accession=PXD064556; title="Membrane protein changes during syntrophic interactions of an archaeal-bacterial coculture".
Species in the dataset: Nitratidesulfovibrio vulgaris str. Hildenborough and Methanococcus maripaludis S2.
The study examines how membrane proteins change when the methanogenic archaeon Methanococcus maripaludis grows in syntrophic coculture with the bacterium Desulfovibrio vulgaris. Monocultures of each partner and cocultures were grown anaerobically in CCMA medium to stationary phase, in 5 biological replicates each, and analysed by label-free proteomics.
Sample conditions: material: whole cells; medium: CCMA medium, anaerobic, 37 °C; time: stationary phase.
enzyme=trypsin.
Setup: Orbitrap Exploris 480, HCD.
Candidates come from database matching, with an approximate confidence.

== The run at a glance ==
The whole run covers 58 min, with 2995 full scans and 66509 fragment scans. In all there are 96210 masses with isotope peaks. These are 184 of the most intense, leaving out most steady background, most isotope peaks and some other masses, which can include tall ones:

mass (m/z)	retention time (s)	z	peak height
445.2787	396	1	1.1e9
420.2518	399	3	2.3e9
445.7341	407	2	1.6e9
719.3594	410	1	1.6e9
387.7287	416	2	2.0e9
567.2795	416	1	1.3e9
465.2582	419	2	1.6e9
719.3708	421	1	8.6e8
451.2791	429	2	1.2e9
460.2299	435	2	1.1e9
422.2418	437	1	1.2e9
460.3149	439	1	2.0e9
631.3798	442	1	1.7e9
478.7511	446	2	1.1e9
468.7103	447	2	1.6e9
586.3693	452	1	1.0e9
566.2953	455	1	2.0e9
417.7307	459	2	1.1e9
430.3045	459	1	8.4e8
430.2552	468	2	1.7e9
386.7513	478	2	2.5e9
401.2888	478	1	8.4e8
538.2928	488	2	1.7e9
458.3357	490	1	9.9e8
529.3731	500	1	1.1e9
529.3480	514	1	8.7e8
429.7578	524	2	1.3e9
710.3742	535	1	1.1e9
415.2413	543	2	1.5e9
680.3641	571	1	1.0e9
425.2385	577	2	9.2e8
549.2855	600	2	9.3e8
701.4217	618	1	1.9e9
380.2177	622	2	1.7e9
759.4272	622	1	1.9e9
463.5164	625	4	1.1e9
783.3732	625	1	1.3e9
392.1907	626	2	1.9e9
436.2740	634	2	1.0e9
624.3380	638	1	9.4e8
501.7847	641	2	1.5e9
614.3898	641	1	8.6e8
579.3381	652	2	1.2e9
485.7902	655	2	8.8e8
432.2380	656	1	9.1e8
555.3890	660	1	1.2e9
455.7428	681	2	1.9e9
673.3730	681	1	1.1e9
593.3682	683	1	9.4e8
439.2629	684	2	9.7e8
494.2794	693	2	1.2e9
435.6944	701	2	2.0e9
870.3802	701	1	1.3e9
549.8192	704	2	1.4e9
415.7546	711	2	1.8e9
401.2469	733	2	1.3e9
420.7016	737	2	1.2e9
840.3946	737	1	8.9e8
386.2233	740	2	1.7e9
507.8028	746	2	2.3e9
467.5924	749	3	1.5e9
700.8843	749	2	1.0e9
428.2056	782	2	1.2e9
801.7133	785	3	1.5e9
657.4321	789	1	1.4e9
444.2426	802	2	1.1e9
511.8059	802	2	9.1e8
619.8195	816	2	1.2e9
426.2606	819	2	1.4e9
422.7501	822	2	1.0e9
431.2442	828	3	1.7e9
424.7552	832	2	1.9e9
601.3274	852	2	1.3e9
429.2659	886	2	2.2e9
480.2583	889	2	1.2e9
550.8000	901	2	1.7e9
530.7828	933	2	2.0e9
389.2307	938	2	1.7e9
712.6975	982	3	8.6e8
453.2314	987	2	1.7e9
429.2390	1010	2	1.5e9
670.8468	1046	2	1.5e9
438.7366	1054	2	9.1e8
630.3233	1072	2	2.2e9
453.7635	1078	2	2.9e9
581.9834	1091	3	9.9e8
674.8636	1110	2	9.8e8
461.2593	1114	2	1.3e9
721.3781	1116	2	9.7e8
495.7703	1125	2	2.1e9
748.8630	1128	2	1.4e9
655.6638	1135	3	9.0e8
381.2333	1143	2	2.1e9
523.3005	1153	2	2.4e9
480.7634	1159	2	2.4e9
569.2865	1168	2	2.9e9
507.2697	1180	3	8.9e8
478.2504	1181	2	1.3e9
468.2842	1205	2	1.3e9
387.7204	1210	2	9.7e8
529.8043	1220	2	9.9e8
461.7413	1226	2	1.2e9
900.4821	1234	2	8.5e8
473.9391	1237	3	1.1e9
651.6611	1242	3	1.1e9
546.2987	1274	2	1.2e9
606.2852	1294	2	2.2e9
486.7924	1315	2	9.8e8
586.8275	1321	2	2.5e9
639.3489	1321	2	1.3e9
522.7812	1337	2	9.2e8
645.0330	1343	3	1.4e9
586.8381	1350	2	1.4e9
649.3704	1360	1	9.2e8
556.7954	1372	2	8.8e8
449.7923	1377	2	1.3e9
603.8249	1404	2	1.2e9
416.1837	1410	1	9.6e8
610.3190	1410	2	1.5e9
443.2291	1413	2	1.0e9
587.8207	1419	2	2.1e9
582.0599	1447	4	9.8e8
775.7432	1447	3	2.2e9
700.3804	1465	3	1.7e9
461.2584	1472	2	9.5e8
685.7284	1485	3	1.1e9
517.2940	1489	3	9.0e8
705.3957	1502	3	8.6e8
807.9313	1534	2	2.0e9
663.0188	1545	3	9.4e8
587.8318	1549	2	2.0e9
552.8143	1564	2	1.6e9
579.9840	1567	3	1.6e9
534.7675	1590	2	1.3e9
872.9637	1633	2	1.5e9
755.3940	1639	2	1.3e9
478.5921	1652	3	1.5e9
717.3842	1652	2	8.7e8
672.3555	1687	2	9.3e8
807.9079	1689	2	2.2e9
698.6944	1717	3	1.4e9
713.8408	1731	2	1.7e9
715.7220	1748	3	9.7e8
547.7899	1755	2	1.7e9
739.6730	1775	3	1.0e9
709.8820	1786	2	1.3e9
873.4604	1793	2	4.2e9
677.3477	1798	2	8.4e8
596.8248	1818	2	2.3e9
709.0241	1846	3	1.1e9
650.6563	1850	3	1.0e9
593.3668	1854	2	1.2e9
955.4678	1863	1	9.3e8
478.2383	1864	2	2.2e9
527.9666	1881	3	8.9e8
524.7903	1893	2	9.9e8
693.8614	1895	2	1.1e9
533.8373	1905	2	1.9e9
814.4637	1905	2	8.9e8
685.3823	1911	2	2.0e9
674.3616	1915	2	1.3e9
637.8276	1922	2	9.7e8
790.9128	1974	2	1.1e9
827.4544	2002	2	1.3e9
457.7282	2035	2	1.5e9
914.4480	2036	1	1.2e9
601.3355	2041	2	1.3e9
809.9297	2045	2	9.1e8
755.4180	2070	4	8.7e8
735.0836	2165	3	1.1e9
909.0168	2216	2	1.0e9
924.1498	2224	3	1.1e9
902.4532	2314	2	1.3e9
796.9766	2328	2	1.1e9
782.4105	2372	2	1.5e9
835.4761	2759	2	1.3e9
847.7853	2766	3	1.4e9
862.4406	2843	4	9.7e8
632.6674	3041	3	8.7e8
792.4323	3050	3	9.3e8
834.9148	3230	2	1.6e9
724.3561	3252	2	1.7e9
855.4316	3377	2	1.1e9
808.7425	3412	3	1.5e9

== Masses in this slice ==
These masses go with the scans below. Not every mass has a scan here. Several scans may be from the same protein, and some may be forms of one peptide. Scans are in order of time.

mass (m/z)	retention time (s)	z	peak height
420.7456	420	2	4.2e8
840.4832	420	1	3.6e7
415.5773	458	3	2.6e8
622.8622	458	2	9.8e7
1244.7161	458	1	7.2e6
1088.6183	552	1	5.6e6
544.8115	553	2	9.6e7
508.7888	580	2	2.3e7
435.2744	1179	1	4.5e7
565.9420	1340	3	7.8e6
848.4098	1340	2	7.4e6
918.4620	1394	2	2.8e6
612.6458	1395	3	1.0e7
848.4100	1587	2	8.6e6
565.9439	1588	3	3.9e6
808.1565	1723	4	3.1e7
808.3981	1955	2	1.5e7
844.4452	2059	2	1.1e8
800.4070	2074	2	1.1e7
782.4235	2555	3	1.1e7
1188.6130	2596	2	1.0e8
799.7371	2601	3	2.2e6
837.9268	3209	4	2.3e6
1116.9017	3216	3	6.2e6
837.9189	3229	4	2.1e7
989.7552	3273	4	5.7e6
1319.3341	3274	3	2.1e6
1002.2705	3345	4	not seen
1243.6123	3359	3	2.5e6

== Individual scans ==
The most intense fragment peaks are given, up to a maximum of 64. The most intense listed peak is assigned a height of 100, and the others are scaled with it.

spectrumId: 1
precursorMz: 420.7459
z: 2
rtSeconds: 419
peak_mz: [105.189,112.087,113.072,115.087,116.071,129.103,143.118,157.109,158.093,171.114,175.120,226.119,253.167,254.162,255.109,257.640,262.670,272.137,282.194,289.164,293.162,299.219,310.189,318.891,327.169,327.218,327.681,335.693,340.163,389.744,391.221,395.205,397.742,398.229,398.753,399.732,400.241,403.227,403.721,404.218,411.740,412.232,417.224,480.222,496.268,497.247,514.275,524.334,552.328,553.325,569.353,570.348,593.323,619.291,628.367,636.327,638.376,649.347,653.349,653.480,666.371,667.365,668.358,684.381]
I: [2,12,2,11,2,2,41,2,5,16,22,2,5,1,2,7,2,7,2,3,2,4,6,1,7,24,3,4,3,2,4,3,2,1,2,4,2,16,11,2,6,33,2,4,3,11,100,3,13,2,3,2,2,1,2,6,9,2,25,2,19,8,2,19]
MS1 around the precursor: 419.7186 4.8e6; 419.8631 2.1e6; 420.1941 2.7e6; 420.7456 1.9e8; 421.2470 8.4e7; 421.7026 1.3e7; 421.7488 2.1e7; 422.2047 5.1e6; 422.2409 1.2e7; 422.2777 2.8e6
Explained peaks: 112.09 is imm(R-NH3), 143.12 is a(2), 157.11 is y(1)-H2O, 158.09 is y(1)-NH3, 171.11 is b(2), 175.12 is y(1), 226.12 is internal PQ, 254.16 is internal RP, 257.64 is y(4)++, 272.14 is y(2)-NH3, 289.16 is y(2), 299.22 is a(3), 310.19 is b(3)-NH3, 327.22 is b(3), 335.69 is y(5)++, 340.16 is internal PQN, 411.74 is precursor-H2O++, 412.23 is precursor-NH3++, 417.22 is y(3), 496.27 is y(4)-H2O, 497.25 is y(4)-NH3, 514.28 is y(4), 524.33 is a(5), 552.33 is b(5), 638.38 is a(6), 649.35 is b(6)-NH3, 653.35 is y(5)-NH3, 666.37 is b(6)
Assignment: GLRPQNR
Estimated confidence: secure
Protein: Rubredoxin-oxygen oxidoreductase (roO, Q726B7, Nitratidesulfovibrio vulgaris)

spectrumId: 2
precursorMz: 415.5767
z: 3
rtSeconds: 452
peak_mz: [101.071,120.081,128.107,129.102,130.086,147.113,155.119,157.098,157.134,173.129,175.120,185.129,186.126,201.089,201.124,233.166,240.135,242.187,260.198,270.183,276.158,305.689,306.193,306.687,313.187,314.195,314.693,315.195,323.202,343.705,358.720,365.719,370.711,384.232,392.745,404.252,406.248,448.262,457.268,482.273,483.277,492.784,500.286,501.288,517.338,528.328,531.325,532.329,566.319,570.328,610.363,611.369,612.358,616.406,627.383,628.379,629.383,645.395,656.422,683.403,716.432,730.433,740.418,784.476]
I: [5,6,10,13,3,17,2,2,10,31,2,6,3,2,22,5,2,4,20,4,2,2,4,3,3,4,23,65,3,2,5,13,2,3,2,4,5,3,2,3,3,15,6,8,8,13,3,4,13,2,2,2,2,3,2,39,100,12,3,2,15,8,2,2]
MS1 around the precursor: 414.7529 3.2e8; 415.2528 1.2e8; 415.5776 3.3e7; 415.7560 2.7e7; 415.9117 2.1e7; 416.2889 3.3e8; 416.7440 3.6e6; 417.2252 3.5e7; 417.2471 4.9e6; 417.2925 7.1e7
Explained peaks: 101.07 is imm(Q), 120.08 is imm(F), 175.12 is y(1), 233.17 is a(2), 384.23 is y(6)-NH3++, 392.75 is y(6)++, 448.26 is y(7)-H2O++, 457.27 is y(7)++, 492.78 is y(8)++, 528.33 is y(4), 566.32 is y(9)++, 656.42 is y(5), 784.48 is y(6)
Assignment: IFAEQKPQKR
Estimated confidence: probable
Protein: Rubredoxin-oxygen oxidoreductase (roO, Q726B7, Nitratidesulfovibrio vulgaris)

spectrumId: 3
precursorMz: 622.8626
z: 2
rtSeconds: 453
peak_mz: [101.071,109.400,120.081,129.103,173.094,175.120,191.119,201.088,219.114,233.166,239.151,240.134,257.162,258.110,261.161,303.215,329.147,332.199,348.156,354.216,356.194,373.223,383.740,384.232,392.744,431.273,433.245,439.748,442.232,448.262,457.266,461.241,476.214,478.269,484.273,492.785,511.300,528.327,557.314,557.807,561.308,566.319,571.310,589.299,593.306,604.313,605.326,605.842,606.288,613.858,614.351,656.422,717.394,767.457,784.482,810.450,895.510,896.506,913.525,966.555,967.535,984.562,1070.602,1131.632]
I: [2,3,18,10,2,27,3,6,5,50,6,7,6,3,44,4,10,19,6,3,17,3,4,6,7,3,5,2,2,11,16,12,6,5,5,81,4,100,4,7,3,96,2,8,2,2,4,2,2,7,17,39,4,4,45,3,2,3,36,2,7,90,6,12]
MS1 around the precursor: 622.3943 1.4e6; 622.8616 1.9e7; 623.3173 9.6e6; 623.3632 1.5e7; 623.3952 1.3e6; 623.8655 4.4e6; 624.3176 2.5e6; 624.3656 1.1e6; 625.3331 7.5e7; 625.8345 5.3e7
Same neutral mass as scan 2, in a different charge state and at about the same time. The peaks in common include scan 2's y(1), y(4), y(5), y(6), y(6)++, y(7)++, y(8)++ and y(9)++.
Explained peaks: 101.07 is imm(Q), 120.08 is imm(F), 173.09 is internal AE-CO, 175.12 is y(1), 191.12 is internal FA-CO, 201.09 is internal AE, 219.11 is internal FA, 233.17 is a(2), 257.16 is internal QK, 258.11 is internal EQ, 261.16 is b(2), 303.22 is y(2), 329.15 is internal AEQ, 332.20 is b(3), 348.16 is internal FAE, 354.22 is internal QKP, 384.23 is y(6)-NH3++, 392.74 is y(6)++, 431.27 is y(3), 433.25 is a(4), 448.26 is y(7)-H2O++, 457.27 is y(7)++, 461.24 is b(4), 476.21 is internal FAEQ, 484.27 is y(8)-NH3++, 492.79 is y(8)++, 511.30 is y(4)-NH3, 528.33 is y(4), 557.31 is y(9)-H2O++, 557.81 is y(9)-NH3++, 561.31 is a(5), 566.32 is y(9)++, 589.30 is b(5), 613.86 is precursor-H2O++, 614.35 is precursor-NH3++, 656.42 is y(5), 717.39 is b(6), 767.46 is y(6)-NH3, 784.48 is y(6), 895.51 is y(7)-H2O, 896.51 is y(7)-NH3, 913.53 is y(7), 966.56 is y(8)-H2O, 967.54 is y(8)-NH3, 984.56 is y(8), 1070.60 is b(9), 1131.63 is y(9)
Assignment: IFAEQKPQKR
Estimated confidence: secure
Protein: Rubredoxin-oxygen oxidoreductase (roO, Q726B7, Nitratidesulfovibrio vulgaris)

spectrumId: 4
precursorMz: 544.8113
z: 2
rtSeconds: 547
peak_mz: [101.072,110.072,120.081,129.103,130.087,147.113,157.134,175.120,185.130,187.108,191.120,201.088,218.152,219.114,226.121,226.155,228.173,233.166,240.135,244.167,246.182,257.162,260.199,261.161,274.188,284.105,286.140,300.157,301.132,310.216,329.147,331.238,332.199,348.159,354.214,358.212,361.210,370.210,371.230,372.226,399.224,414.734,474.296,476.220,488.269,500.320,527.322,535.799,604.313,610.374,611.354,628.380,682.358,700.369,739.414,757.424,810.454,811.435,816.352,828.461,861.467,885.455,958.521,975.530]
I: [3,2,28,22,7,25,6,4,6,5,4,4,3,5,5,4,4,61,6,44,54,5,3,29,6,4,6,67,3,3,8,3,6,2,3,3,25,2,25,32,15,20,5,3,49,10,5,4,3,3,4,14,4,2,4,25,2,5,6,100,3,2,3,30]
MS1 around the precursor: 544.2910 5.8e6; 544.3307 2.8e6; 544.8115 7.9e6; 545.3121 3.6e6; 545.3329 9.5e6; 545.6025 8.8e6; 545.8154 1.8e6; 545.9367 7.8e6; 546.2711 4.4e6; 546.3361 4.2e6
Against scan 2, this peptide measures about 156.10 Da lighter. Shifted by that mass, divided by the ion's charge: scan 2's y(4) to 372.23 (y(3) here), y(5) to 500.32 (y(4) here), y(6) to 628.38 (y(5) here), y(8)++ to 414.73 (y(7)++ here), y(9)++ to 488.27 (y(8)++ here).
Explained peaks: 101.07 is imm(Q), 120.08 is imm(F), 129.10 is y(1)-H2O, 130.09 is y(1)-NH3, 147.11 is y(1), 191.12 is internal FA-CO, 201.09 is internal AE, 219.11 is internal FA, 226.12 is internal PQ, 226.16 is internal KP, 233.17 is a(2), 257.16 is y(2)-H2O, 261.16 is b(2), 329.15 is internal AEQ, 332.20 is b(3), 348.16 is internal FAE, 354.21 is y(3)-H2O, 370.21 is y(6)-H2O++, 372.23 is y(3), 414.73 is y(7)++, 476.22 is internal FAEQ, 488.27 is y(8)++, 500.32 is y(4), 611.35 is y(5)-NH3, 628.38 is y(5), 700.37 is b(6)-NH3, 739.41 is y(6)-H2O, 757.42 is y(6), 810.45 is y(7)-H2O, 811.44 is y(7)-NH3, 828.46 is y(7), 975.53 is y(8)
Assignment: IFAEQKPQK
Estimated confidence: secure
Protein: Rubredoxin-oxygen oxidoreductase (roO, Q726B7, Nitratidesulfovibrio vulgaris)

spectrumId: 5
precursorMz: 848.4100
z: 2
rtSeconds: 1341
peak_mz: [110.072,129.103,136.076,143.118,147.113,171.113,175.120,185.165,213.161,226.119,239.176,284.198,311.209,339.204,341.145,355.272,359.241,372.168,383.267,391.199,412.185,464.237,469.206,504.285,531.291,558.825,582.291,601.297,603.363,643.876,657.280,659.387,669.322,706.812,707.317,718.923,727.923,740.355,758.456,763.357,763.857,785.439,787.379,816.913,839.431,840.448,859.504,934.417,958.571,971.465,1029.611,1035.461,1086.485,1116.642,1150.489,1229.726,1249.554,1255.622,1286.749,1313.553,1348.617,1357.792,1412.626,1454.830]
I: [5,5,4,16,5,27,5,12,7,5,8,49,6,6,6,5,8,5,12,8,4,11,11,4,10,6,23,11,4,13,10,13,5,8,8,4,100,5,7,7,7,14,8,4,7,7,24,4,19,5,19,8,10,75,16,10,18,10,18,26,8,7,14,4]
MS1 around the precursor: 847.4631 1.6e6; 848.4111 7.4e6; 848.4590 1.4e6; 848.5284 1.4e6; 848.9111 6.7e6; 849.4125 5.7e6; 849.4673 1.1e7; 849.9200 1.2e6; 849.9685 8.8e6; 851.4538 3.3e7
Explained peaks: 110.07 is imm(H), 129.10 is y(1)-H2O, 136.08 is imm(Y), 143.12 is a(2), 147.11 is y(1), 171.11 is b(2), 284.20 is b(3), 355.27 is a(4), 383.27 is b(4), 464.24 is y(4), 601.30 is y(5), 657.28 is y(10)++, 706.81 is y(11)++, 707.32 is y(11)++ isotope, 763.36 is y(12)++, 763.86 is y(12)++ isotope, 787.38 is y(6), 934.42 is y(7), 971.47 is y(8)-CH4SO, 1035.46 is y(8), 1086.49 is y(9)-CH4SO, 1150.49 is y(9), 1249.55 is y(10)-CH4SO, 1255.62 is b(11)-CH4SO, 1313.55 is y(10), 1348.62 is y(11)-CH4SO, 1412.63 is y(11)
Assignment: AVIVYDTM(ox)WHSTEK
Estimated confidence: secure
Protein: Rubredoxin-oxygen oxidoreductase (roO, Q726B7, Nitratidesulfovibrio vulgaris)

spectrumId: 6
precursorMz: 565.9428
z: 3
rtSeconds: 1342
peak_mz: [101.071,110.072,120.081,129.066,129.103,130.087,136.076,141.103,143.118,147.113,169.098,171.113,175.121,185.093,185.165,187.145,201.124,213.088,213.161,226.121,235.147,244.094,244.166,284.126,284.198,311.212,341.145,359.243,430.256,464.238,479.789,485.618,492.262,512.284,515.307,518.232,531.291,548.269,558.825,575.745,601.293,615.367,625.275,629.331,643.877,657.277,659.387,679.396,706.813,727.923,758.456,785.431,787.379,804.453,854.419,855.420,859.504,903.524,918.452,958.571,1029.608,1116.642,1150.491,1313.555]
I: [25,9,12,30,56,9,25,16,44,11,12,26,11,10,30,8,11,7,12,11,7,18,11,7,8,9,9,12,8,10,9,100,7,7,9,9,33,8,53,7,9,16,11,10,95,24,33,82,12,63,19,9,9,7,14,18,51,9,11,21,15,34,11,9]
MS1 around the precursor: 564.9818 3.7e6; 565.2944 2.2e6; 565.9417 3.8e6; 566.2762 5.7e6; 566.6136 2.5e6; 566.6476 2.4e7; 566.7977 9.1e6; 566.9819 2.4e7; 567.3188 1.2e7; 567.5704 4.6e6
Same neutral mass as scan 5, at another charge and at about the same time. Shared peaks include scan 5's y(1), y(4), y(5), y(6), y(9), y(10), y(10)++ and y(11)++.
Explained peaks: 110.07 is imm(H), 129.10 is y(1)-H2O, 130.09 is y(1)-NH3, 136.08 is imm(Y), 143.12 is a(2), 147.11 is y(1), 171.11 is b(2), 284.20 is b(3), 464.24 is y(4), 518.23 is y(8)++, 575.75 is y(9)++, 601.29 is y(5), 625.28 is y(10)-CH4SO++, 657.28 is y(10)++, 706.81 is y(11)++, 787.38 is y(6), 1150.49 is y(9), 1313.56 is y(10)
Assignment: AVIVYDTM(ox)WHSTEK
Estimated confidence: secure
Protein: Rubredoxin-oxygen oxidoreductase (roO, Q726B7, Nitratidesulfovibrio vulgaris)
Apparently also in the isolation window: GADPAGISAVTVKGDIAR, 3+, precursor 566.65. Ions: 129.07 is b(2), 175.12 is y(1), 244.09 is b(3), 341.15 is b(4), 359.24 is y(3), 531.29 is y(5), 659.39 is y(6), 758.46 is y(7), 859.50 is y(8), 958.57 is y(9), 1029.61 is y(10), 1116.64 is y(11)

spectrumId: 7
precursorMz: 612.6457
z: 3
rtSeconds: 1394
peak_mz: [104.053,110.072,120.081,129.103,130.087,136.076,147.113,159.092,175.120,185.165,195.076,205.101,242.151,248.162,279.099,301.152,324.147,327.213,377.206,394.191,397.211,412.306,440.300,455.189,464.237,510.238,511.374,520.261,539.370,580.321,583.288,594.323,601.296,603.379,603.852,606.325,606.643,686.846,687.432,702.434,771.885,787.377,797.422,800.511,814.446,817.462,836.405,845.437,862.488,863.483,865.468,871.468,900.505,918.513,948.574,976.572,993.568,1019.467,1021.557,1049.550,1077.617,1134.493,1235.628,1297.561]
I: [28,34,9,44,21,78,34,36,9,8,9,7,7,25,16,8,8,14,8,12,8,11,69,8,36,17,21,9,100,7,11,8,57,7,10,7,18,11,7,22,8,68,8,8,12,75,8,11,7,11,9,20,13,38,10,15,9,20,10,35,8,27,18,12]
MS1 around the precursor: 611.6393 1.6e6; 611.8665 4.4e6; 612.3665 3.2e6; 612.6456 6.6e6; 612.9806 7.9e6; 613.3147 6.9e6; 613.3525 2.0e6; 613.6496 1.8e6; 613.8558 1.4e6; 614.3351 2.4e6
Against scan 6, the neutral mass is about 140.11 Da heavier. Shared peaks include that scan's y(1), y(4), y(5) and y(6).
Explained peaks: 104.05 is imm(M), 110.07 is imm(H), 129.10 is y(1)-H2O, 130.09 is y(1)-NH3, 136.08 is imm(Y), 147.11 is y(1), 159.09 is imm(W), 279.10 is internal YD, 301.15 is y(5)++, 324.15 is internal WH, 327.21 is b(3), 377.21 is y(3), 394.19 is y(6)++, 412.31 is a(4), 440.30 is b(4), 455.19 is internal MWH, 464.24 is y(4), 510.24 is y(8)++, 511.37 is a(5), 539.37 is b(5), 583.29 is y(5)-H2O, 601.30 is y(5), 606.64 is precursor-H2O+++, 686.85 is b(11)++, 702.43 is b(6), 771.89 is b(13)-H2O++, 787.38 is y(6), 817.46 is b(7), 836.41 is b(14)-H2O++, 900.51 is b(8)-H2O, 918.51 is b(8), 1019.47 is y(8), 1021.56 is a(9), 1049.55 is b(9), 1134.49 is y(9), 1235.63 is b(10), 1297.56 is y(10)
Assignment: RAVIVYDTMWHSTEK
Estimated confidence: secure
Protein: Rubredoxin-oxygen oxidoreductase (roO, Q726B7, Nitratidesulfovibrio vulgaris)

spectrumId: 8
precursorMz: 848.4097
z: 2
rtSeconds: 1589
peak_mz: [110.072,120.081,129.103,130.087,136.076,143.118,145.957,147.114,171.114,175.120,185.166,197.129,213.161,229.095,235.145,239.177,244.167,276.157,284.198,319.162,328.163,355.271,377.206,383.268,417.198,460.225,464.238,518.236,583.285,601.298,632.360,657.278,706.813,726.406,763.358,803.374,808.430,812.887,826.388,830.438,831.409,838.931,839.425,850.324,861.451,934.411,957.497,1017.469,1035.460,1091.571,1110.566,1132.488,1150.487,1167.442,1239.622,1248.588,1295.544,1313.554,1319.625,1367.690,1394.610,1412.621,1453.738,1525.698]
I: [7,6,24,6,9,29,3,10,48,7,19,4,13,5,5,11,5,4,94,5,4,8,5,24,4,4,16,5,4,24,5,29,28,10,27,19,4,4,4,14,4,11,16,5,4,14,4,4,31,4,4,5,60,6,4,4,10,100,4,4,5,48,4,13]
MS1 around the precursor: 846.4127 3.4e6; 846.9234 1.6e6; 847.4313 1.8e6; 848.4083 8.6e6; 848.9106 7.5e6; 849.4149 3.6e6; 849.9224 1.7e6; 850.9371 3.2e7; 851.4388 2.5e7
Same precursor as scan 5, but 4 min later. Recurring here: scan 5's y(7), y(8), y(9), y(10), y(10)++, y(11), y(11)++ and y(12)++.
Explained peaks: 110.07 is imm(H), 129.10 is y(1)-H2O, 130.09 is y(1)-NH3, 136.08 is imm(Y), 143.12 is a(2), 147.11 is y(1), 171.11 is b(2), 185.17 is internal VI-CO, 213.16 is internal VI, 276.16 is y(2), 284.20 is b(3), 355.27 is a(4), 377.21 is y(3), 383.27 is b(4), 464.24 is y(4), 518.24 is y(8)++, 583.29 is y(5)-H2O, 601.30 is y(5), 657.28 is y(10)++, 706.81 is y(11)++, 763.36 is y(12)++, 812.89 is y(13)++, 934.41 is y(7), 1035.46 is y(8), 1132.49 is y(9)-H2O, 1150.49 is y(9), 1295.54 is y(10)-H2O, 1313.55 is y(10), 1319.63 is b(11), 1394.61 is y(11)-H2O, 1412.62 is y(11), 1525.70 is y(12)
Assignment: AVIVYDTM(ox)WHSTEK
Estimated confidence: probable
Other contenders: AVIVYDTMW(ox)HSTEK [outside chance]
The peaks do not settle the modification site.
Protein: Rubredoxin-oxygen oxidoreductase (roO, Q726B7, Nitratidesulfovibrio vulgaris)

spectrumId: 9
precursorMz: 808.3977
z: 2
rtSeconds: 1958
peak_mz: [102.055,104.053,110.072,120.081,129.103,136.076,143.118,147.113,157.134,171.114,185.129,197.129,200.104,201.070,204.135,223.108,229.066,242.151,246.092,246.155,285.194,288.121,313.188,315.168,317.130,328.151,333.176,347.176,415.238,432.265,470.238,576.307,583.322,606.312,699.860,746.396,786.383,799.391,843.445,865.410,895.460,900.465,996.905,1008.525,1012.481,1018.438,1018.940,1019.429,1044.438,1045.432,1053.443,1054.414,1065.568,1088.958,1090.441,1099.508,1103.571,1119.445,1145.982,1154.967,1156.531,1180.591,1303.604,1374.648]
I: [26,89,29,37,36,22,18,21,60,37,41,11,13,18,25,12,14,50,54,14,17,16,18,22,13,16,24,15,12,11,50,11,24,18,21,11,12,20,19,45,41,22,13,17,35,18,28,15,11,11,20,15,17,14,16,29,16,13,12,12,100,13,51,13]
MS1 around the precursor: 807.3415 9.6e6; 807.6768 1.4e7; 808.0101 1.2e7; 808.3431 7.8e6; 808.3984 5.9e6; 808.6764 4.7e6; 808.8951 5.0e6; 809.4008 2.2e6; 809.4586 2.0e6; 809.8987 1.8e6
Explained peaks: 102.06 is imm(E), 120.08 is imm(F), 129.10 is y(1)-H2O, 143.12 is a(2), 147.11 is y(1), 171.11 is b(2), 200.10 is internal GAA, 242.15 is b(3), 285.19 is a(4), 313.19 is b(4), 347.18 is internal GAAF, 606.31 is y(6), 799.39 is precursor-H2O++, 865.41 is y(8), 1012.48 is y(9), 1099.51 is y(10), 1156.53 is y(11), 1303.60 is y(12), 1374.65 is y(13)
Assignment: IGAAFGSFGW(ox)SGESVK
Estimated confidence: favoured
Protein: Rubredoxin-oxygen oxidoreductase (roO, Q726B7, Nitratidesulfovibrio vulgaris), if the peptide is right

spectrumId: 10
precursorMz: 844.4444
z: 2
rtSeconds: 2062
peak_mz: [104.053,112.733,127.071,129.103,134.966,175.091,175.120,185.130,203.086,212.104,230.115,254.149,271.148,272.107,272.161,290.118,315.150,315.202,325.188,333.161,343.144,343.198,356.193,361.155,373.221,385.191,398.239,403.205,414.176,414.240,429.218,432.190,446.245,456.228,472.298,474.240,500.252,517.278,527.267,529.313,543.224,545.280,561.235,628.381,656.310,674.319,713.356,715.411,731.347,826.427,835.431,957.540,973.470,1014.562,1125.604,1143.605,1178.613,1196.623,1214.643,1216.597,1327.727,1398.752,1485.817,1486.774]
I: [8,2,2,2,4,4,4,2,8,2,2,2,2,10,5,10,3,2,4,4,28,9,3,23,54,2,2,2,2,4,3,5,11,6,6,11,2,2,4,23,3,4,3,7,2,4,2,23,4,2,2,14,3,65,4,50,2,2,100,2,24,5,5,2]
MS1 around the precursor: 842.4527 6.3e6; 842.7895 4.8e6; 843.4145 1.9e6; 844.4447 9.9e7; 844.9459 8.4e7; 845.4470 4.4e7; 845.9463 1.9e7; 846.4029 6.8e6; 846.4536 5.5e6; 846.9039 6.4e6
Explained peaks: 104.05 is imm(M), 175.09 is a(2), 175.12 is y(1), 185.13 is internal AI, 203.09 is b(2), 212.10 is internal ASA-H2O, 230.12 is internal ASA, 254.15 is internal GVP, 272.11 is b(3)-H2O, 272.16 is internal SAI, 290.12 is b(3), 333.16 is a(4), 343.14 is b(4)-H2O, 343.20 is internal ASAI, 356.19 is y(3)-NH3, 361.16 is b(4), 373.22 is y(3), 446.25 is a(5), 456.23 is b(5)-H2O, 474.24 is b(5), 527.27 is b(6)-H2O, 529.31 is y(5), 545.28 is b(6), 628.38 is y(6), 656.31 is b(7)-H2O, 674.32 is b(7), 715.41 is y(7), 731.35 is b(8), 835.43 is precursor-H2O++, 957.54 is y(9), 973.47 is b(10), 1014.56 is y(10), 1125.60 is y(11)-H2O, 1143.61 is y(11), 1196.62 is y(12)-H2O, 1214.64 is y(12), 1216.60 is b(13), 1327.73 is y(13), 1398.75 is y(14)
Assignment: MASAIAEGLESVGVPTR
Estimated confidence: secure
Protein: Rubredoxin-oxygen oxidoreductase (roO, Q726B7, Nitratidesulfovibrio vulgaris)

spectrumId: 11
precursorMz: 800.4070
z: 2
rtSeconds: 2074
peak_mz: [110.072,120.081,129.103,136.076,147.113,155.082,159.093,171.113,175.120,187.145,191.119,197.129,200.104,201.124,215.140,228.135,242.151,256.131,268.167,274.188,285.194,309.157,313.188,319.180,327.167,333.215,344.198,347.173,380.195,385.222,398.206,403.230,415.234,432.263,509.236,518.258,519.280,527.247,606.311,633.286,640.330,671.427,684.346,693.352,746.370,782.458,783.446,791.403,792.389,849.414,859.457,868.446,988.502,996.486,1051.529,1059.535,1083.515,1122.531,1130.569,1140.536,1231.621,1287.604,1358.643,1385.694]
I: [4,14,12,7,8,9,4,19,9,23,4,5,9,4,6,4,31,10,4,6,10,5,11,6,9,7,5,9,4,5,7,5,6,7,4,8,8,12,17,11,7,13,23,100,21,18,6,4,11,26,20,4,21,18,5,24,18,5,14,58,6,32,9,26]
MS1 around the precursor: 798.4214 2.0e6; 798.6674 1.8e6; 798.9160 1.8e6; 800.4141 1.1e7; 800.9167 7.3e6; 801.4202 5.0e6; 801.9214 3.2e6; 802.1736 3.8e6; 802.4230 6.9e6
Explained peaks: 120.08 is imm(F), 129.10 is y(1)-H2O, 147.11 is y(1), 159.09 is imm(W), 171.11 is b(2), 200.10 is internal GAA, 242.15 is b(3), 285.19 is a(4), 313.19 is b(4), 333.22 is y(3), 347.17 is internal GAAF, 519.28 is y(5), 606.31 is y(6), 792.39 is y(7), 849.41 is y(8), 996.49 is y(9), 1083.52 is y(10), 1122.53 is y(11)-H2O, 1140.54 is y(11), 1287.60 is y(12), 1358.64 is y(13)
Assignment: IGAAFGSFGWSGESVK
Estimated confidence: probable
Protein: Rubredoxin-oxygen oxidoreductase (roO, Q726B7, Nitratidesulfovibrio vulgaris)

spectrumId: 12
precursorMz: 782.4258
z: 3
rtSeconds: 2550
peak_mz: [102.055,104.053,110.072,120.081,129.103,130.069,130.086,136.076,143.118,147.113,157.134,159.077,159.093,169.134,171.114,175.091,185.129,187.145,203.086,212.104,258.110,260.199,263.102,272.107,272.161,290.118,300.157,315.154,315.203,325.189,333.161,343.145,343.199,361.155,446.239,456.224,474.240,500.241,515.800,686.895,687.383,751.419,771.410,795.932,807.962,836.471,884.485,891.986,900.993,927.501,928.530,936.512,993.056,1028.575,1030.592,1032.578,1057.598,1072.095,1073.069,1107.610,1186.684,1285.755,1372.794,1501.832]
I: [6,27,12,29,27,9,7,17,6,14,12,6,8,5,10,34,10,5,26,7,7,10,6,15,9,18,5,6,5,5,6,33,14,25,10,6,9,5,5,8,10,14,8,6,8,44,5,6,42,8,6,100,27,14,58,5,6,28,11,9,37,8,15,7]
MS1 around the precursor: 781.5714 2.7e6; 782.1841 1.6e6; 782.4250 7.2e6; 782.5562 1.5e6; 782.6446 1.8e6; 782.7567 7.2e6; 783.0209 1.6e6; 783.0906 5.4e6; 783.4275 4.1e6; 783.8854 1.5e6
Compared with scan 10, the neutral mass is about 657.38 Da heavier. Shared peaks include scan 10's b(2), b(3), b(4) and b(5). Shifted by that mass: that scan's y(3) to 1030.59 (y(8) here), y(5) to 1186.68 (y(10) here), y(6) to 1285.76 (y(11) here), y(7) to 1372.79 (y(12) here).
Explained peaks: 102.06 is imm(E), 104.05 is imm(M), 129.10 is y(1)-H2O, 130.09 is y(1)-NH3, 143.12 is internal GL-CO, 147.11 is y(1), 157.13 is internal AI-CO, 159.08 is internal AS, 159.09 is imm(W), 171.11 is internal GL, 175.09 is a(2), 185.13 is internal AI, 203.09 is b(2), 258.11 is internal AEG, 260.20 is y(2), 272.11 is b(3)-H2O, 272.16 is internal SAI, 290.12 is b(3), 300.16 is internal EGL, 333.16 is a(4), 343.15 is b(4)-H2O, 343.20 is internal ASAI, 361.16 is b(4), 474.24 is b(5), 515.80 is y(8)++, 686.90 is y(12)++, 751.42 is y(13)++, 807.96 is y(14)++, 836.47 is y(15)++, 891.99 is y(16)-H2O++, 900.99 is y(16)++, 927.50 is y(17)-H2O++, 936.51 is y(17)++, 993.06 is y(18)++, 1028.58 is y(19)++, 1030.59 is y(8), 1072.10 is y(20)++, 1107.61 is y(21)++, 1186.68 is y(10), 1285.76 is y(11), 1372.79 is y(12), 1501.83 is y(13)
Assignment: MASAIAEGLESVGVPTRVMWLK
Estimated confidence: secure
Protein: Rubredoxin-oxygen oxidoreductase (roO, Q726B7, Nitratidesulfovibrio vulgaris)

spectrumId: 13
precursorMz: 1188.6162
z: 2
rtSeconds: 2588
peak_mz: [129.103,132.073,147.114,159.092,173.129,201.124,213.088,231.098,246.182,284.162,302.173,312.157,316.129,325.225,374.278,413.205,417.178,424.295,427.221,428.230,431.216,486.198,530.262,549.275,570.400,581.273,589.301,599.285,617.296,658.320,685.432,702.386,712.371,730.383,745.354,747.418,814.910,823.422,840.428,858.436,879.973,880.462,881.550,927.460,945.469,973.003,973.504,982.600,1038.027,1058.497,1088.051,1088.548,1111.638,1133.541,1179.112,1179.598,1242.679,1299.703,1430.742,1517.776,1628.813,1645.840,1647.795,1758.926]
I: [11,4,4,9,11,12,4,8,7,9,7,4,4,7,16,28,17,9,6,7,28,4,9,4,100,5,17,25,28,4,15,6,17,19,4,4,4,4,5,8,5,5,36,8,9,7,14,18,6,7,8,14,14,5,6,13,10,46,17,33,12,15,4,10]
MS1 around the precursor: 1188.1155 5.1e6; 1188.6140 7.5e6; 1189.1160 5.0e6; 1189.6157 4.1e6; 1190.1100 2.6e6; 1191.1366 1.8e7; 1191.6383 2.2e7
Explained peaks: 129.10 is y(1)-H2O, 147.11 is y(1), 159.09 is imm(W), 173.13 is a(2), 201.12 is b(2), 213.09 is internal DP, 231.10 is internal TE, 246.18 is y(2), 284.16 is b(3)-H2O, 302.17 is b(3), 312.16 is internal PVD, 316.13 is internal EW, 325.23 is internal PVK, 374.28 is y(3), 413.21 is b(4)-H2O, 417.18 is internal TEW, 424.30 is internal PVKV, 427.22 is internal ETPV, 428.23 is internal WLQ, 431.22 is b(4), 530.26 is internal ITEW, 570.40 is y(5), 589.30 is a(5), 599.29 is b(5)-H2O, 617.30 is b(5), 685.43 is y(6), 702.39 is a(6), 712.37 is b(6)-H2O, 730.38 is b(6), 814.91 is y(15)-NH3++, 823.42 is y(15)++, 840.43 is b(7)-H2O, 858.44 is b(7), 879.97 is y(16)++, 881.55 is y(8), 927.46 is b(8)-H2O, 945.47 is b(8), 973.00 is y(17)++, 973.50 is y(17)++ isotope, 982.60 is y(9), 1058.50 is b(9)-H2O, 1088.05 is y(19)++, 1088.55 is y(19)++ isotope, 1111.64 is y(10), 1133.54 is b(10), 1179.11 is precursor-H2O++, 1179.60 is precursor-NH3++, 1242.68 is y(11), 1299.70 is y(12), 1430.74 is y(13), 1517.78 is y(14), 1628.81 is y(15)-NH3, 1645.84 is y(15), 1758.93 is y(16)
Assignment: SITEWLQSMGMETPVDPVKVK via the M+1 peak
Estimated confidence: secure
Protein: Rubredoxin-oxygen oxidoreductase (roO, Q726B7, Nitratidesulfovibrio vulgaris)

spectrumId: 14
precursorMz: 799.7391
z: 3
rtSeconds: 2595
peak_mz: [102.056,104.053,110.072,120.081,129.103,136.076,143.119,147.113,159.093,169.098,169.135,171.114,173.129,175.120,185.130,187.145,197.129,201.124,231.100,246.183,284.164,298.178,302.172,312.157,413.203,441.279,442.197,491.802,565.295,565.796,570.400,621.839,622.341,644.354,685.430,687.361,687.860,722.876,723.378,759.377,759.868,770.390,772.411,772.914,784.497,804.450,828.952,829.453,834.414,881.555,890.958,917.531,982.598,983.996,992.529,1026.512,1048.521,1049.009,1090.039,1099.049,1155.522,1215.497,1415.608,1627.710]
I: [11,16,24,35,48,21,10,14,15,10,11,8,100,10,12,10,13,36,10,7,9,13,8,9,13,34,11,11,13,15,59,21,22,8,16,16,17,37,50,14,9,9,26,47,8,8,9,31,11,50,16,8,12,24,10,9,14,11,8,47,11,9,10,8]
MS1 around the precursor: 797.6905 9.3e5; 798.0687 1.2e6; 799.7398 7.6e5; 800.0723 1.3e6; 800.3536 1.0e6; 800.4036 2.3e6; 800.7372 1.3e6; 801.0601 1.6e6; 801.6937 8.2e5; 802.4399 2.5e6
Explained peaks: no ion series assigned
Assignment: none found

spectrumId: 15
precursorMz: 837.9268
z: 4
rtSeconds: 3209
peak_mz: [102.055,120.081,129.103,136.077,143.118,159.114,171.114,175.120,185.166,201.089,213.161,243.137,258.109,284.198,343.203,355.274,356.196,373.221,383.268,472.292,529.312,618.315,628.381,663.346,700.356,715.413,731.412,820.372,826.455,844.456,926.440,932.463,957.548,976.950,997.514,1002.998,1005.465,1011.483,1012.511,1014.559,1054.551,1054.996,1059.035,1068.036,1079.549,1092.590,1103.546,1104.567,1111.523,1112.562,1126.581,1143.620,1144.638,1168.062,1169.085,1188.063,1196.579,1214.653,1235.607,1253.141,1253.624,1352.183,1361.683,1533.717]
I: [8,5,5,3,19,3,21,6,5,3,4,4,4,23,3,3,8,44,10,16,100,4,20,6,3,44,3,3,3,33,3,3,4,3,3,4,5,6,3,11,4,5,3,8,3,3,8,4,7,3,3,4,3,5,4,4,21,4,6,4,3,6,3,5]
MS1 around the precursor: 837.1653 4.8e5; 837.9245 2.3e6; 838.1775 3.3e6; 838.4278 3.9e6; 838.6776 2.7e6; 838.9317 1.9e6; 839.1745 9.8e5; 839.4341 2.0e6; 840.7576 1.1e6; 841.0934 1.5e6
Relative to scan 10, the neutral mass is about 1660.80 Da heavier. Recurring here: scan 10's y(3), y(5), y(6), y(7), y(9), y(10), y(11) and y(12).
Explained peaks: 102.06 is imm(E), 136.08 is imm(Y), 143.12 is a(2), 171.11 is b(2), 175.12 is y(1), 185.17 is internal VI-CO, 201.09 is internal AE, 213.16 is internal VI, 243.14 is internal LE, 258.11 is internal AEG, 284.20 is b(3), 355.27 is a(4), 356.20 is y(3)-NH3, 373.22 is y(3), 383.27 is b(4), 472.29 is y(4), 529.31 is y(5), 628.38 is y(6), 715.41 is y(7), 826.46 is y(8)-H2O, 844.46 is y(8), 957.55 is y(9), 1011.48 is b(18)++, 1014.56 is y(10), 1068.04 is b(19)++, 1103.55 is b(20)++, 1126.58 is y(11)-NH3, 1143.62 is y(11), 1168.06 is b(21)++, 1188.06 is b(22)-NH3++, 1196.58 is b(22)++, 1214.65 is y(12), 1533.72 is b(13)
Assignment: AVIVYDTMWHSTEKMASAIAEGLESVGVPTR
Estimated confidence: secure
Protein: Rubredoxin-oxygen oxidoreductase (roO, Q726B7, Nitratidesulfovibrio vulgaris)

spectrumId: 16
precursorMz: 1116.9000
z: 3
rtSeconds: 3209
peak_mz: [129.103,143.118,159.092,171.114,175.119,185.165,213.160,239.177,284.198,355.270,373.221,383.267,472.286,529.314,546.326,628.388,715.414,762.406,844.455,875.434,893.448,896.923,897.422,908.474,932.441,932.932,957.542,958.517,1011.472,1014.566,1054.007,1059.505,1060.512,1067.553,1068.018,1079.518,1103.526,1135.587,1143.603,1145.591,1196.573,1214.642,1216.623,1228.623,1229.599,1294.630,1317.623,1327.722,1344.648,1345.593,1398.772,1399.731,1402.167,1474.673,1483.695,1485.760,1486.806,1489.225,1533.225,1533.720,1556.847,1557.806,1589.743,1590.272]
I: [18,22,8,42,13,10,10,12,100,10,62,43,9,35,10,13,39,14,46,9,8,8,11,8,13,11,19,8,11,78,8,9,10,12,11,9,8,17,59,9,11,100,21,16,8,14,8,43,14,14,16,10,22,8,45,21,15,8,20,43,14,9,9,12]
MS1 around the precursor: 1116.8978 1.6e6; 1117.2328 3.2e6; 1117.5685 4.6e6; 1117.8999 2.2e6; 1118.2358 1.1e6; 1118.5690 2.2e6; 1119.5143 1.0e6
Same neutral mass as scan 15, at another charge and at about the same time. The peaks in common include scan 15's y(5), y(6), y(7), y(8), y(9), y(10), y(11) and y(12).
Explained peaks: 143.12 is a(2), 159.09 is imm(W), 171.11 is b(2), 175.12 is y(1), 185.17 is internal VI-CO, 213.16 is internal VI, 284.20 is b(3), 355.27 is a(4), 373.22 is y(3), 383.27 is b(4), 472.29 is y(4), 529.31 is y(5), 546.33 is b(5), 628.39 is y(6), 715.41 is y(7), 762.41 is b(7), 844.46 is y(8), 875.43 is b(8)-H2O, 893.45 is b(8), 896.92 is b(15)++, 897.42 is b(15)++ isotope, 908.47 is y(18)++, 932.44 is b(16)++, 957.54 is y(9), 1011.47 is b(18)++, 1014.57 is y(10), 1059.51 is b(19)-NH3++, 1068.02 is b(19)++, 1079.52 is b(9), 1103.53 is b(20)++, 1135.59 is y(22)++, 1143.60 is y(11), 1196.57 is b(22)++, 1214.64 is y(12), 1228.62 is y(23)++, 1317.62 is b(24)++, 1327.72 is y(13), 1344.65 is y(25)++, 1398.77 is y(14), 1402.17 is y(26)++, 1474.67 is y(27)-H2O++, 1483.70 is y(27)++, 1533.23 is y(28)++, 1533.72 is b(13), 1556.85 is y(16)
Assignment: AVIVYDTMWHSTEKMASAIAEGLESVGVPTR
Estimated confidence: secure
Protein: Rubredoxin-oxygen oxidoreductase (roO, Q726B7, Nitratidesulfovibrio vulgaris)

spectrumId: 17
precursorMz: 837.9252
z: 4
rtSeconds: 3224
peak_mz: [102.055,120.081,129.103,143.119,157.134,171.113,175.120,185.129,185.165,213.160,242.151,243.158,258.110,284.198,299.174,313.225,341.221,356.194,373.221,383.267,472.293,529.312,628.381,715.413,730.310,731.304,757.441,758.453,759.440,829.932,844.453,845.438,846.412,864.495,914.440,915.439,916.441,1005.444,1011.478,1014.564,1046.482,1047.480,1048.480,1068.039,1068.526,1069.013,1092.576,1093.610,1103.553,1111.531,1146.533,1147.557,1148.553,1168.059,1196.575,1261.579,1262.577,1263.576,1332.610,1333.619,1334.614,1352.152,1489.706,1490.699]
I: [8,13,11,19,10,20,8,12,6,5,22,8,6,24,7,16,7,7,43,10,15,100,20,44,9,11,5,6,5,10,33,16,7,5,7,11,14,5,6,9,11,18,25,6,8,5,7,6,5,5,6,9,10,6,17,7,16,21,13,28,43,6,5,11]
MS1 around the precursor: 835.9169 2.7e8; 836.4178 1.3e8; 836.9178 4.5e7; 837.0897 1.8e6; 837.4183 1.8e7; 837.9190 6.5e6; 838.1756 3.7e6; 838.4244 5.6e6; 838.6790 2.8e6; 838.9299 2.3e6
The same precursor as scan 15 and at about the same time. Shared peaks include scan 15's y(1), y(3), y(4), y(5), y(6), y(7), y(8) and y(10).
Explained peaks: 102.06 is imm(E), 143.12 is a(2), 157.13 is internal AI-CO, 171.11 is b(2), 175.12 is y(1), 185.13 is internal AI, 185.17 is internal VI-CO, 213.16 is internal VI, 258.11 is internal AEG, 284.20 is b(3), 356.19 is y(3)-NH3, 373.22 is y(3), 383.27 is b(4), 472.29 is y(4), 529.31 is y(5), 628.38 is y(6), 715.41 is y(7), 844.45 is y(8), 1011.48 is b(18)++, 1014.56 is y(10), 1103.55 is b(20)++, 1168.06 is b(21)++, 1196.58 is b(22)++, 1352.15 is b(25)-H2O++
Assignment: AVIVYDTMWHSTEKMASAIAEGLESVGVPTR
Estimated confidence: secure
Protein: Rubredoxin-oxygen oxidoreductase (roO, Q726B7, Nitratidesulfovibrio vulgaris)

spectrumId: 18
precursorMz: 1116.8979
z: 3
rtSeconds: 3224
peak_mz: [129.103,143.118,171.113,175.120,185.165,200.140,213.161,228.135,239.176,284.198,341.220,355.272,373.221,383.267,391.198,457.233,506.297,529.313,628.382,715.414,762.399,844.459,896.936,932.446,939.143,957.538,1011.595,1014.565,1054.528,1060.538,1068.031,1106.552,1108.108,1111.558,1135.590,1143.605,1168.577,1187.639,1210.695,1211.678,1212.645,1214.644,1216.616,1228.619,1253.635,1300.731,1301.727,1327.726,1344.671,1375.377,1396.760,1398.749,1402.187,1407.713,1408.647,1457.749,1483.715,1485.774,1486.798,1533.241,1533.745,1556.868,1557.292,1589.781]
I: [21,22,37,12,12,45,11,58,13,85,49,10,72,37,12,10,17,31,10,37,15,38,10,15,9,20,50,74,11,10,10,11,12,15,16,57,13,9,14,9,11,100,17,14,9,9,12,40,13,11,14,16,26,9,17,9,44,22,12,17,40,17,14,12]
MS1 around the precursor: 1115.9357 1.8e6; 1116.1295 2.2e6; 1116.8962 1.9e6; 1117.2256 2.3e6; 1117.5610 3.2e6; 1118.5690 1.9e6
The same neutral mass as scan 17, at another charge and at about the same time. The peaks in common include that scan's b(4), y(1), y(3), y(5), y(6), y(7), y(8) and y(10).
Explained peaks: 143.12 is a(2), 171.11 is b(2), 175.12 is y(1), 185.17 is internal VI-CO, 213.16 is internal VI, 228.14 is y(4)-NH3++, 284.20 is b(3), 355.27 is a(4), 373.22 is y(3), 383.27 is b(4), 529.31 is y(5), 628.38 is y(6), 715.41 is y(7), 762.40 is b(7), 844.46 is y(8), 896.94 is b(15)++, 932.45 is b(16)++, 957.54 is y(9), 1014.57 is y(10), 1068.03 is b(19)++, 1135.59 is y(22)++, 1143.61 is y(11), 1214.64 is y(12), 1228.62 is y(23)++, 1327.73 is y(13), 1344.67 is y(25)++, 1398.75 is y(14), 1402.19 is y(26)++, 1483.72 is y(27)++, 1533.24 is y(28)++, 1533.75 is y(28)++ isotope, 1589.78 is y(29)++
Assignment: AVIVYDTMWHSTEKMASAIAEGLESVGVPTR
Estimated confidence: secure
Protein: Rubredoxin-oxygen oxidoreductase (roO, Q726B7, Nitratidesulfovibrio vulgaris)

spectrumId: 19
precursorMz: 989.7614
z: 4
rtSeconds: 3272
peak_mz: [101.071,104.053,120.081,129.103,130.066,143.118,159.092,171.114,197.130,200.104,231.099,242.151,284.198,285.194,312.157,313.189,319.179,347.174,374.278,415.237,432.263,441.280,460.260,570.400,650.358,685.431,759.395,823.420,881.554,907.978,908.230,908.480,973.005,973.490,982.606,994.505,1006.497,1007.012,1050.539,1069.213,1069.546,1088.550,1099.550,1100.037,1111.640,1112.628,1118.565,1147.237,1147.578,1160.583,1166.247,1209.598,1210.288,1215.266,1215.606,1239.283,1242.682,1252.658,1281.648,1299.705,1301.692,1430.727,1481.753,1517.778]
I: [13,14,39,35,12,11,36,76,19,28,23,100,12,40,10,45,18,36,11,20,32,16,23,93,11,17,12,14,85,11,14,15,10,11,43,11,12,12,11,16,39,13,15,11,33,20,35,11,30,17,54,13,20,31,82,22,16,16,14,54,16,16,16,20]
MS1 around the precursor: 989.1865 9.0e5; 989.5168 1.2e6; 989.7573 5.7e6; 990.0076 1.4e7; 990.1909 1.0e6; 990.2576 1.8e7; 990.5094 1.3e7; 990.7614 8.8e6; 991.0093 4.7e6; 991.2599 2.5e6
Against scan 11, this peptide measures about 2356.22 Da heavier. Recurring here: that scan's b(2), b(3) and b(4).
Explained peaks: 101.07 is imm(Q), 104.05 is imm(M), 120.08 is imm(F), 129.10 is y(1)-H2O, 143.12 is a(2), 159.09 is imm(W), 171.11 is b(2), 197.13 is internal PV, 200.10 is internal GAA, 231.10 is internal TE, 242.15 is b(3), 285.19 is a(4), 312.16 is internal PVD, 313.19 is b(4), 347.17 is internal GAAF, 374.28 is y(3), 432.26 is a(5), 441.28 is y(8)++, 460.26 is b(5), 570.40 is y(5), 650.36 is y(12)++, 685.43 is y(6), 759.40 is y(14)++, 823.42 is y(15)++, 881.55 is y(8), 973.01 is y(17)++, 982.61 is y(9), 1006.50 is b(20)++, 1069.21 is y(29)+++, 1069.55 is y(29)+++ isotope, 1099.55 is b(21)++, 1111.64 is y(10), 1147.24 is y(31)+++, 1147.58 is b(22)-NH3++, 1166.25 is y(32)+++, 1215.27 is y(33)+++, 1215.61 is y(33)+++ isotope, 1242.68 is y(11), 1281.65 is y(36)+++, 1299.71 is y(12), 1301.69 is y(23)++, 1481.75 is y(27)++, 1517.78 is y(14)
Assignment: IGAAFGSFGWSGESVKSITEWLQSMGMETPVDPVKVK
Estimated confidence: probable
Protein: Rubredoxin-oxygen oxidoreductase (roO, Q726B7, Nitratidesulfovibrio vulgaris)

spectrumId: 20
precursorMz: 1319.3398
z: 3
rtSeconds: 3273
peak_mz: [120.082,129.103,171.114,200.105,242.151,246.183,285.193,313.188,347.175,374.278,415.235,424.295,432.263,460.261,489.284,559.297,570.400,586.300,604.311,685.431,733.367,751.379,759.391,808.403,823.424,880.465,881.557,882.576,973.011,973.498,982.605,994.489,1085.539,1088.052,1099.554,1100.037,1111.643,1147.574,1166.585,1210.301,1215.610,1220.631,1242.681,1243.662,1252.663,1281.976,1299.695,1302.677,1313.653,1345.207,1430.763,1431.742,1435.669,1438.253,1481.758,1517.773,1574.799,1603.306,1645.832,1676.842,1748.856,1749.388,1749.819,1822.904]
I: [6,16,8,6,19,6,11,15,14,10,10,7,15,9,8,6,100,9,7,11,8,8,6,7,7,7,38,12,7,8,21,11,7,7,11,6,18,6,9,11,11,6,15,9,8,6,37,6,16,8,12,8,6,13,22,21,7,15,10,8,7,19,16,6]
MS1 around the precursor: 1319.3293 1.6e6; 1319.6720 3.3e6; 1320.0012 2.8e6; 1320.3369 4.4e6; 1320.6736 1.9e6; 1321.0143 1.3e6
Same neutral mass as scan 19, in a different charge state and at about the same time. Shared peaks include scan 19's y(10), y(11), y(12), y(14), y(14)++, y(15)++, y(17)++ and y(27)++.
Explained peaks: 120.08 is imm(F), 129.10 is y(1)-H2O, 171.11 is b(2), 200.11 is internal GAA, 242.15 is b(3), 246.18 is y(2), 285.19 is a(4), 313.19 is b(4), 347.18 is internal GAAF, 374.28 is y(3), 424.30 is internal PVKV, 432.26 is a(5), 460.26 is b(5), 570.40 is y(5), 586.30 is b(7)-H2O, 604.31 is b(7), 685.43 is y(6), 733.37 is b(8)-H2O, 751.38 is b(8), 759.39 is y(14)++, 808.40 is b(9), 823.42 is y(15)++, 881.56 is y(8), 973.01 is y(17)++, 982.61 is y(9), 994.49 is b(10), 1088.05 is y(19)++, 1111.64 is y(10), 1147.57 is b(22)-NH3++, 1242.68 is y(11), 1299.70 is y(12), 1313.65 is precursor-NH3+++, 1345.21 is y(24)++, 1430.76 is y(13), 1435.67 is b(15)-H2O, 1438.25 is y(26)++, 1481.76 is y(27)++, 1517.77 is y(14), 1574.80 is y(28)++, 1603.31 is y(29)++, 1645.83 is y(15), 1676.84 is y(30)++, 1748.86 is y(32)++
Assignment: IGAAFGSFGWSGESVKSITEWLQSMGMETPVDPVKVK
Estimated confidence: secure
Protein: Rubredoxin-oxygen oxidoreductase (roO, Q726B7, Nitratidesulfovibrio vulgaris)

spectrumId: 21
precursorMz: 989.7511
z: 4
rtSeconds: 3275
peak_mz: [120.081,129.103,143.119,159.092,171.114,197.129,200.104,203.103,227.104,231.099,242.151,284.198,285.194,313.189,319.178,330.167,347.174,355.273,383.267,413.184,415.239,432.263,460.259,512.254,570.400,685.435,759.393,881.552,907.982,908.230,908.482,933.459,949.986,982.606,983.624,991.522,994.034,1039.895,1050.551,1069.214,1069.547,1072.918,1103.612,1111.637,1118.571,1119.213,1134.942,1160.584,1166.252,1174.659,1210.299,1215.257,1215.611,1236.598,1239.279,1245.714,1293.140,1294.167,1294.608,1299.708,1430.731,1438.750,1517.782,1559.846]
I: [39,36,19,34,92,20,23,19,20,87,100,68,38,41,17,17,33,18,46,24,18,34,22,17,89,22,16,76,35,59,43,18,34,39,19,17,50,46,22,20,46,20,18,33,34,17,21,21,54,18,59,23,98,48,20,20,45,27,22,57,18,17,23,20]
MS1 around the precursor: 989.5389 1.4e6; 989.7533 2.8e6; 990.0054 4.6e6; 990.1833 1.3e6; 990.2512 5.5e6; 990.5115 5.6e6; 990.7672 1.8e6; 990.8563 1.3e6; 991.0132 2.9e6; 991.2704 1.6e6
The same neutral mass as scan 20, in a different charge state and at about the same time. The peaks in common include scan 20's y(5), y(6), y(8), y(9), y(10), y(12), y(14) and y(14)++.
Explained peaks: 120.08 is imm(F), 129.10 is y(1)-H2O, 143.12 is a(2), 159.09 is imm(W), 171.11 is b(2), 200.10 is internal GAA, 242.15 is b(3), 285.19 is a(4), 313.19 is b(4), 347.17 is internal GAAF, 432.26 is a(5), 460.26 is b(5), 570.40 is y(5), 685.44 is y(6), 759.39 is y(14)++, 881.55 is y(8), 933.46 is b(19)-NH3++, 982.61 is y(9), 1069.21 is y(29)+++, 1069.55 is y(29)+++ isotope, 1111.64 is y(10), 1166.25 is y(32)+++, 1299.71 is y(12), 1430.73 is y(13), 1517.78 is y(14)
Assignment: IGAAFGSFGWSGESVKSITEWLQSMGMETPVDPVKVK
Estimated confidence: probable
Protein: Rubredoxin-oxygen oxidoreductase (roO, Q726B7, Nitratidesulfovibrio vulgaris)

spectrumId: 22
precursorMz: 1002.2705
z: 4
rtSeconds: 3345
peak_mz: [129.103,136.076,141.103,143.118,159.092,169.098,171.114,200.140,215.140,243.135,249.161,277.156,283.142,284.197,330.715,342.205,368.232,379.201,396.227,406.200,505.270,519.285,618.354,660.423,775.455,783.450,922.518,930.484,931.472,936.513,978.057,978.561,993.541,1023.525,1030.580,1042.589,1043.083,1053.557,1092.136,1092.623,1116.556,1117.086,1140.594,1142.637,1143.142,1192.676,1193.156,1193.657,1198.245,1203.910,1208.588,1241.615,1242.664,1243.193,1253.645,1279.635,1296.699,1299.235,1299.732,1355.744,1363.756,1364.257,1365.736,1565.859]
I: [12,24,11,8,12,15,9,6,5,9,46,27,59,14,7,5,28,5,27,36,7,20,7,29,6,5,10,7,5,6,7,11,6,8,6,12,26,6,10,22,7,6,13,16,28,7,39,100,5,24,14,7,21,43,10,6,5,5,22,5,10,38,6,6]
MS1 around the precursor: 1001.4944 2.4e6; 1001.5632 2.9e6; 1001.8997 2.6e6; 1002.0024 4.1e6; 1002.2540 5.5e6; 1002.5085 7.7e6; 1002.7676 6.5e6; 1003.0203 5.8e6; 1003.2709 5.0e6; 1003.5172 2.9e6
Against scan 16, this peptide measures about 657.37 Da heavier. Recurring here: that scan's b(2) and b(3). Shifted by that mass: scan 16's y(3) to 1030.58 (y(8) here).
Explained peaks: 129.10 is y(1)-H2O, 136.08 is imm(Y), 143.12 is a(2), 159.09 is imm(W), 171.11 is b(2), 284.20 is b(3), 396.23 is y(10)+++, 936.51 is y(17)++, 1030.58 is y(8), 1208.59 is y(32)+++, 1241.62 is y(33)+++, 1355.74 is y(12)-NH3
Assignment: AVIVYDTMWHSTEKMASAIAEGLESVGVPTRVMWLK
Estimated confidence: uncertain
Protein: Rubredoxin-oxygen oxidoreductase (roO, Q726B7, Nitratidesulfovibrio vulgaris), if the peptide is right

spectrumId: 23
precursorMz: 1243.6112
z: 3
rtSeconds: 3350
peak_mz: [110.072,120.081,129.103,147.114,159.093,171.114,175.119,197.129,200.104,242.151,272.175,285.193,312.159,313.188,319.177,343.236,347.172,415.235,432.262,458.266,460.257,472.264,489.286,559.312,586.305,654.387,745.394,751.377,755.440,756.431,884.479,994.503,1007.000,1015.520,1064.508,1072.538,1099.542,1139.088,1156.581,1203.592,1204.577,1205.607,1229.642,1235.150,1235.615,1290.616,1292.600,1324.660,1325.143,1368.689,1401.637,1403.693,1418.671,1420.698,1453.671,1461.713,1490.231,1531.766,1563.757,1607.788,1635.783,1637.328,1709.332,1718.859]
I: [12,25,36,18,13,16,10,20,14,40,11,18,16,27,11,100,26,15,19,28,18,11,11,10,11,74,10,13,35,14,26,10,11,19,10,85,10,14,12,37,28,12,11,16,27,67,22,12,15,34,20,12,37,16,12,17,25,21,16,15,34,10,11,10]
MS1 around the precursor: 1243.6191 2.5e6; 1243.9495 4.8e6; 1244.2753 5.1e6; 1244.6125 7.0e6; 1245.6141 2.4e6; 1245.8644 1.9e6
Relative to scan 21, the neutral mass is about 227.16 Da lighter. Shared peaks include that scan's b(2), b(3), b(4) and b(5). Shifted by that mass: scan 21's y(5) to 343.24 (y(3) here), y(6) to 458.27 (y(4) here), y(8) to 654.39 (y(6) here), y(9) to 755.44 (y(7) here), y(10) to 884.48 (y(8) here).
Explained peaks: 120.08 is imm(F), 129.10 is y(1)-H2O, 147.11 is y(1), 159.09 is imm(W), 171.11 is b(2), 197.13 is internal PV, 200.10 is internal GAA, 242.15 is b(3), 285.19 is a(4), 312.16 is internal PVD, 313.19 is b(4), 343.24 is y(3), 347.17 is internal GAAF, 432.26 is a(5), 458.27 is y(4), 460.26 is b(5), 586.31 is b(7)-H2O, 654.39 is y(6), 751.38 is b(8), 755.44 is y(7), 884.48 is y(8), 1015.52 is y(9), 1072.54 is y(10), 1099.54 is b(21)++, 1203.59 is y(11), 1290.62 is y(12), 1324.66 is y(24)++, 1401.64 is y(13)-NH3, 1418.67 is y(13), 1453.67 is b(15), 1531.77 is y(14), 1563.76 is b(16)-H2O
Assignment: IGAAFGSFGWSGESVKSITEWLQSMGMETPVDPVK
Estimated confidence: secure
Protein: Rubredoxin-oxygen oxidoreductase (roO, Q726B7, Nitratidesulfovibrio vulgaris)

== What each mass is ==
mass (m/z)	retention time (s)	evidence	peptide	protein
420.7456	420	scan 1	GLRPQNR	roO
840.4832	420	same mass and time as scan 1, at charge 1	GLRPQNR	roO
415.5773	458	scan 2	IFAEQKPQKR	roO
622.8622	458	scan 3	IFAEQKPQKR	roO
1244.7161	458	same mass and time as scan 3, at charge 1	IFAEQKPQKR	roO
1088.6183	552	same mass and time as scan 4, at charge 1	IFAEQKPQK	roO
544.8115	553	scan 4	IFAEQKPQK	roO
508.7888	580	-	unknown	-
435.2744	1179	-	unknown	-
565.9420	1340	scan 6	AVIVYDTM(ox)WHSTEK	roO
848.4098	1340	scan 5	AVIVYDTM(ox)WHSTEK	roO
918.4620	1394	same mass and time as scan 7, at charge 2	RAVIVYDTMWHSTEK	roO
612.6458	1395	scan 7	RAVIVYDTMWHSTEK	roO
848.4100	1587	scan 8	AVIVYDTM(ox)WHSTEK (site uncertain)	roO
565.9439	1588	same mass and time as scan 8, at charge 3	AVIVYDTM(ox)WHSTEK (site uncertain)	roO
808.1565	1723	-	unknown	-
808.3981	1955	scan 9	IGAAFGSFGW(ox)SGESVK (uncertain)	roO, if the peptide is right
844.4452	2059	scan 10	MASAIAEGLESVGVPTR	roO
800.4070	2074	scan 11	IGAAFGSFGWSGESVK	roO
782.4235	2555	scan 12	MASAIAEGLESVGVPTRVMWLK	roO
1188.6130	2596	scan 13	SITEWLQSMGMETPVDPVKVK via the M+1 peak	roO
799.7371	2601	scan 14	unknown	-
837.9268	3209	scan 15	AVIVYDTMWHSTEKMASAIAEGLESVGVPTR	roO
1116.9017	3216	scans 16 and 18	AVIVYDTMWHSTEKMASAIAEGLESVGVPTR	roO
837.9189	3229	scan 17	AVIVYDTMWHSTEKMASAIAEGLESVGVPTR	roO
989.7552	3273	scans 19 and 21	IGAAFGSFGWSGESVKSITEWLQSMGMETPVDPVKVK	roO
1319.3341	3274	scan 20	IGAAFGSFGWSGESVKSITEWLQSMGMETPVDPVKVK	roO
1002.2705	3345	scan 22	AVIVYDTMWHSTEKMASAIAEGLESVGVPTRVMWLK (uncertain)	roO, if the peptide is right
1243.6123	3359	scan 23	IGAAFGSFGWSGESVKSITEWLQSMGMETPVDPVK	roO

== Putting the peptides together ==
- Scans 1, 2, 3, 4, 5, 6, 7, 8, 10, 11, 12, 13, 15, 16, 17, 18, 19, 20, 21 and 23: 12 peptides of Rubredoxin-oxygen oxidoreductase (roO, Q726B7, Nitratidesulfovibrio vulgaris). These scans cover residues 245-290 and 331-374 of its 402 residues. Scans 9 and 22 may belong here too.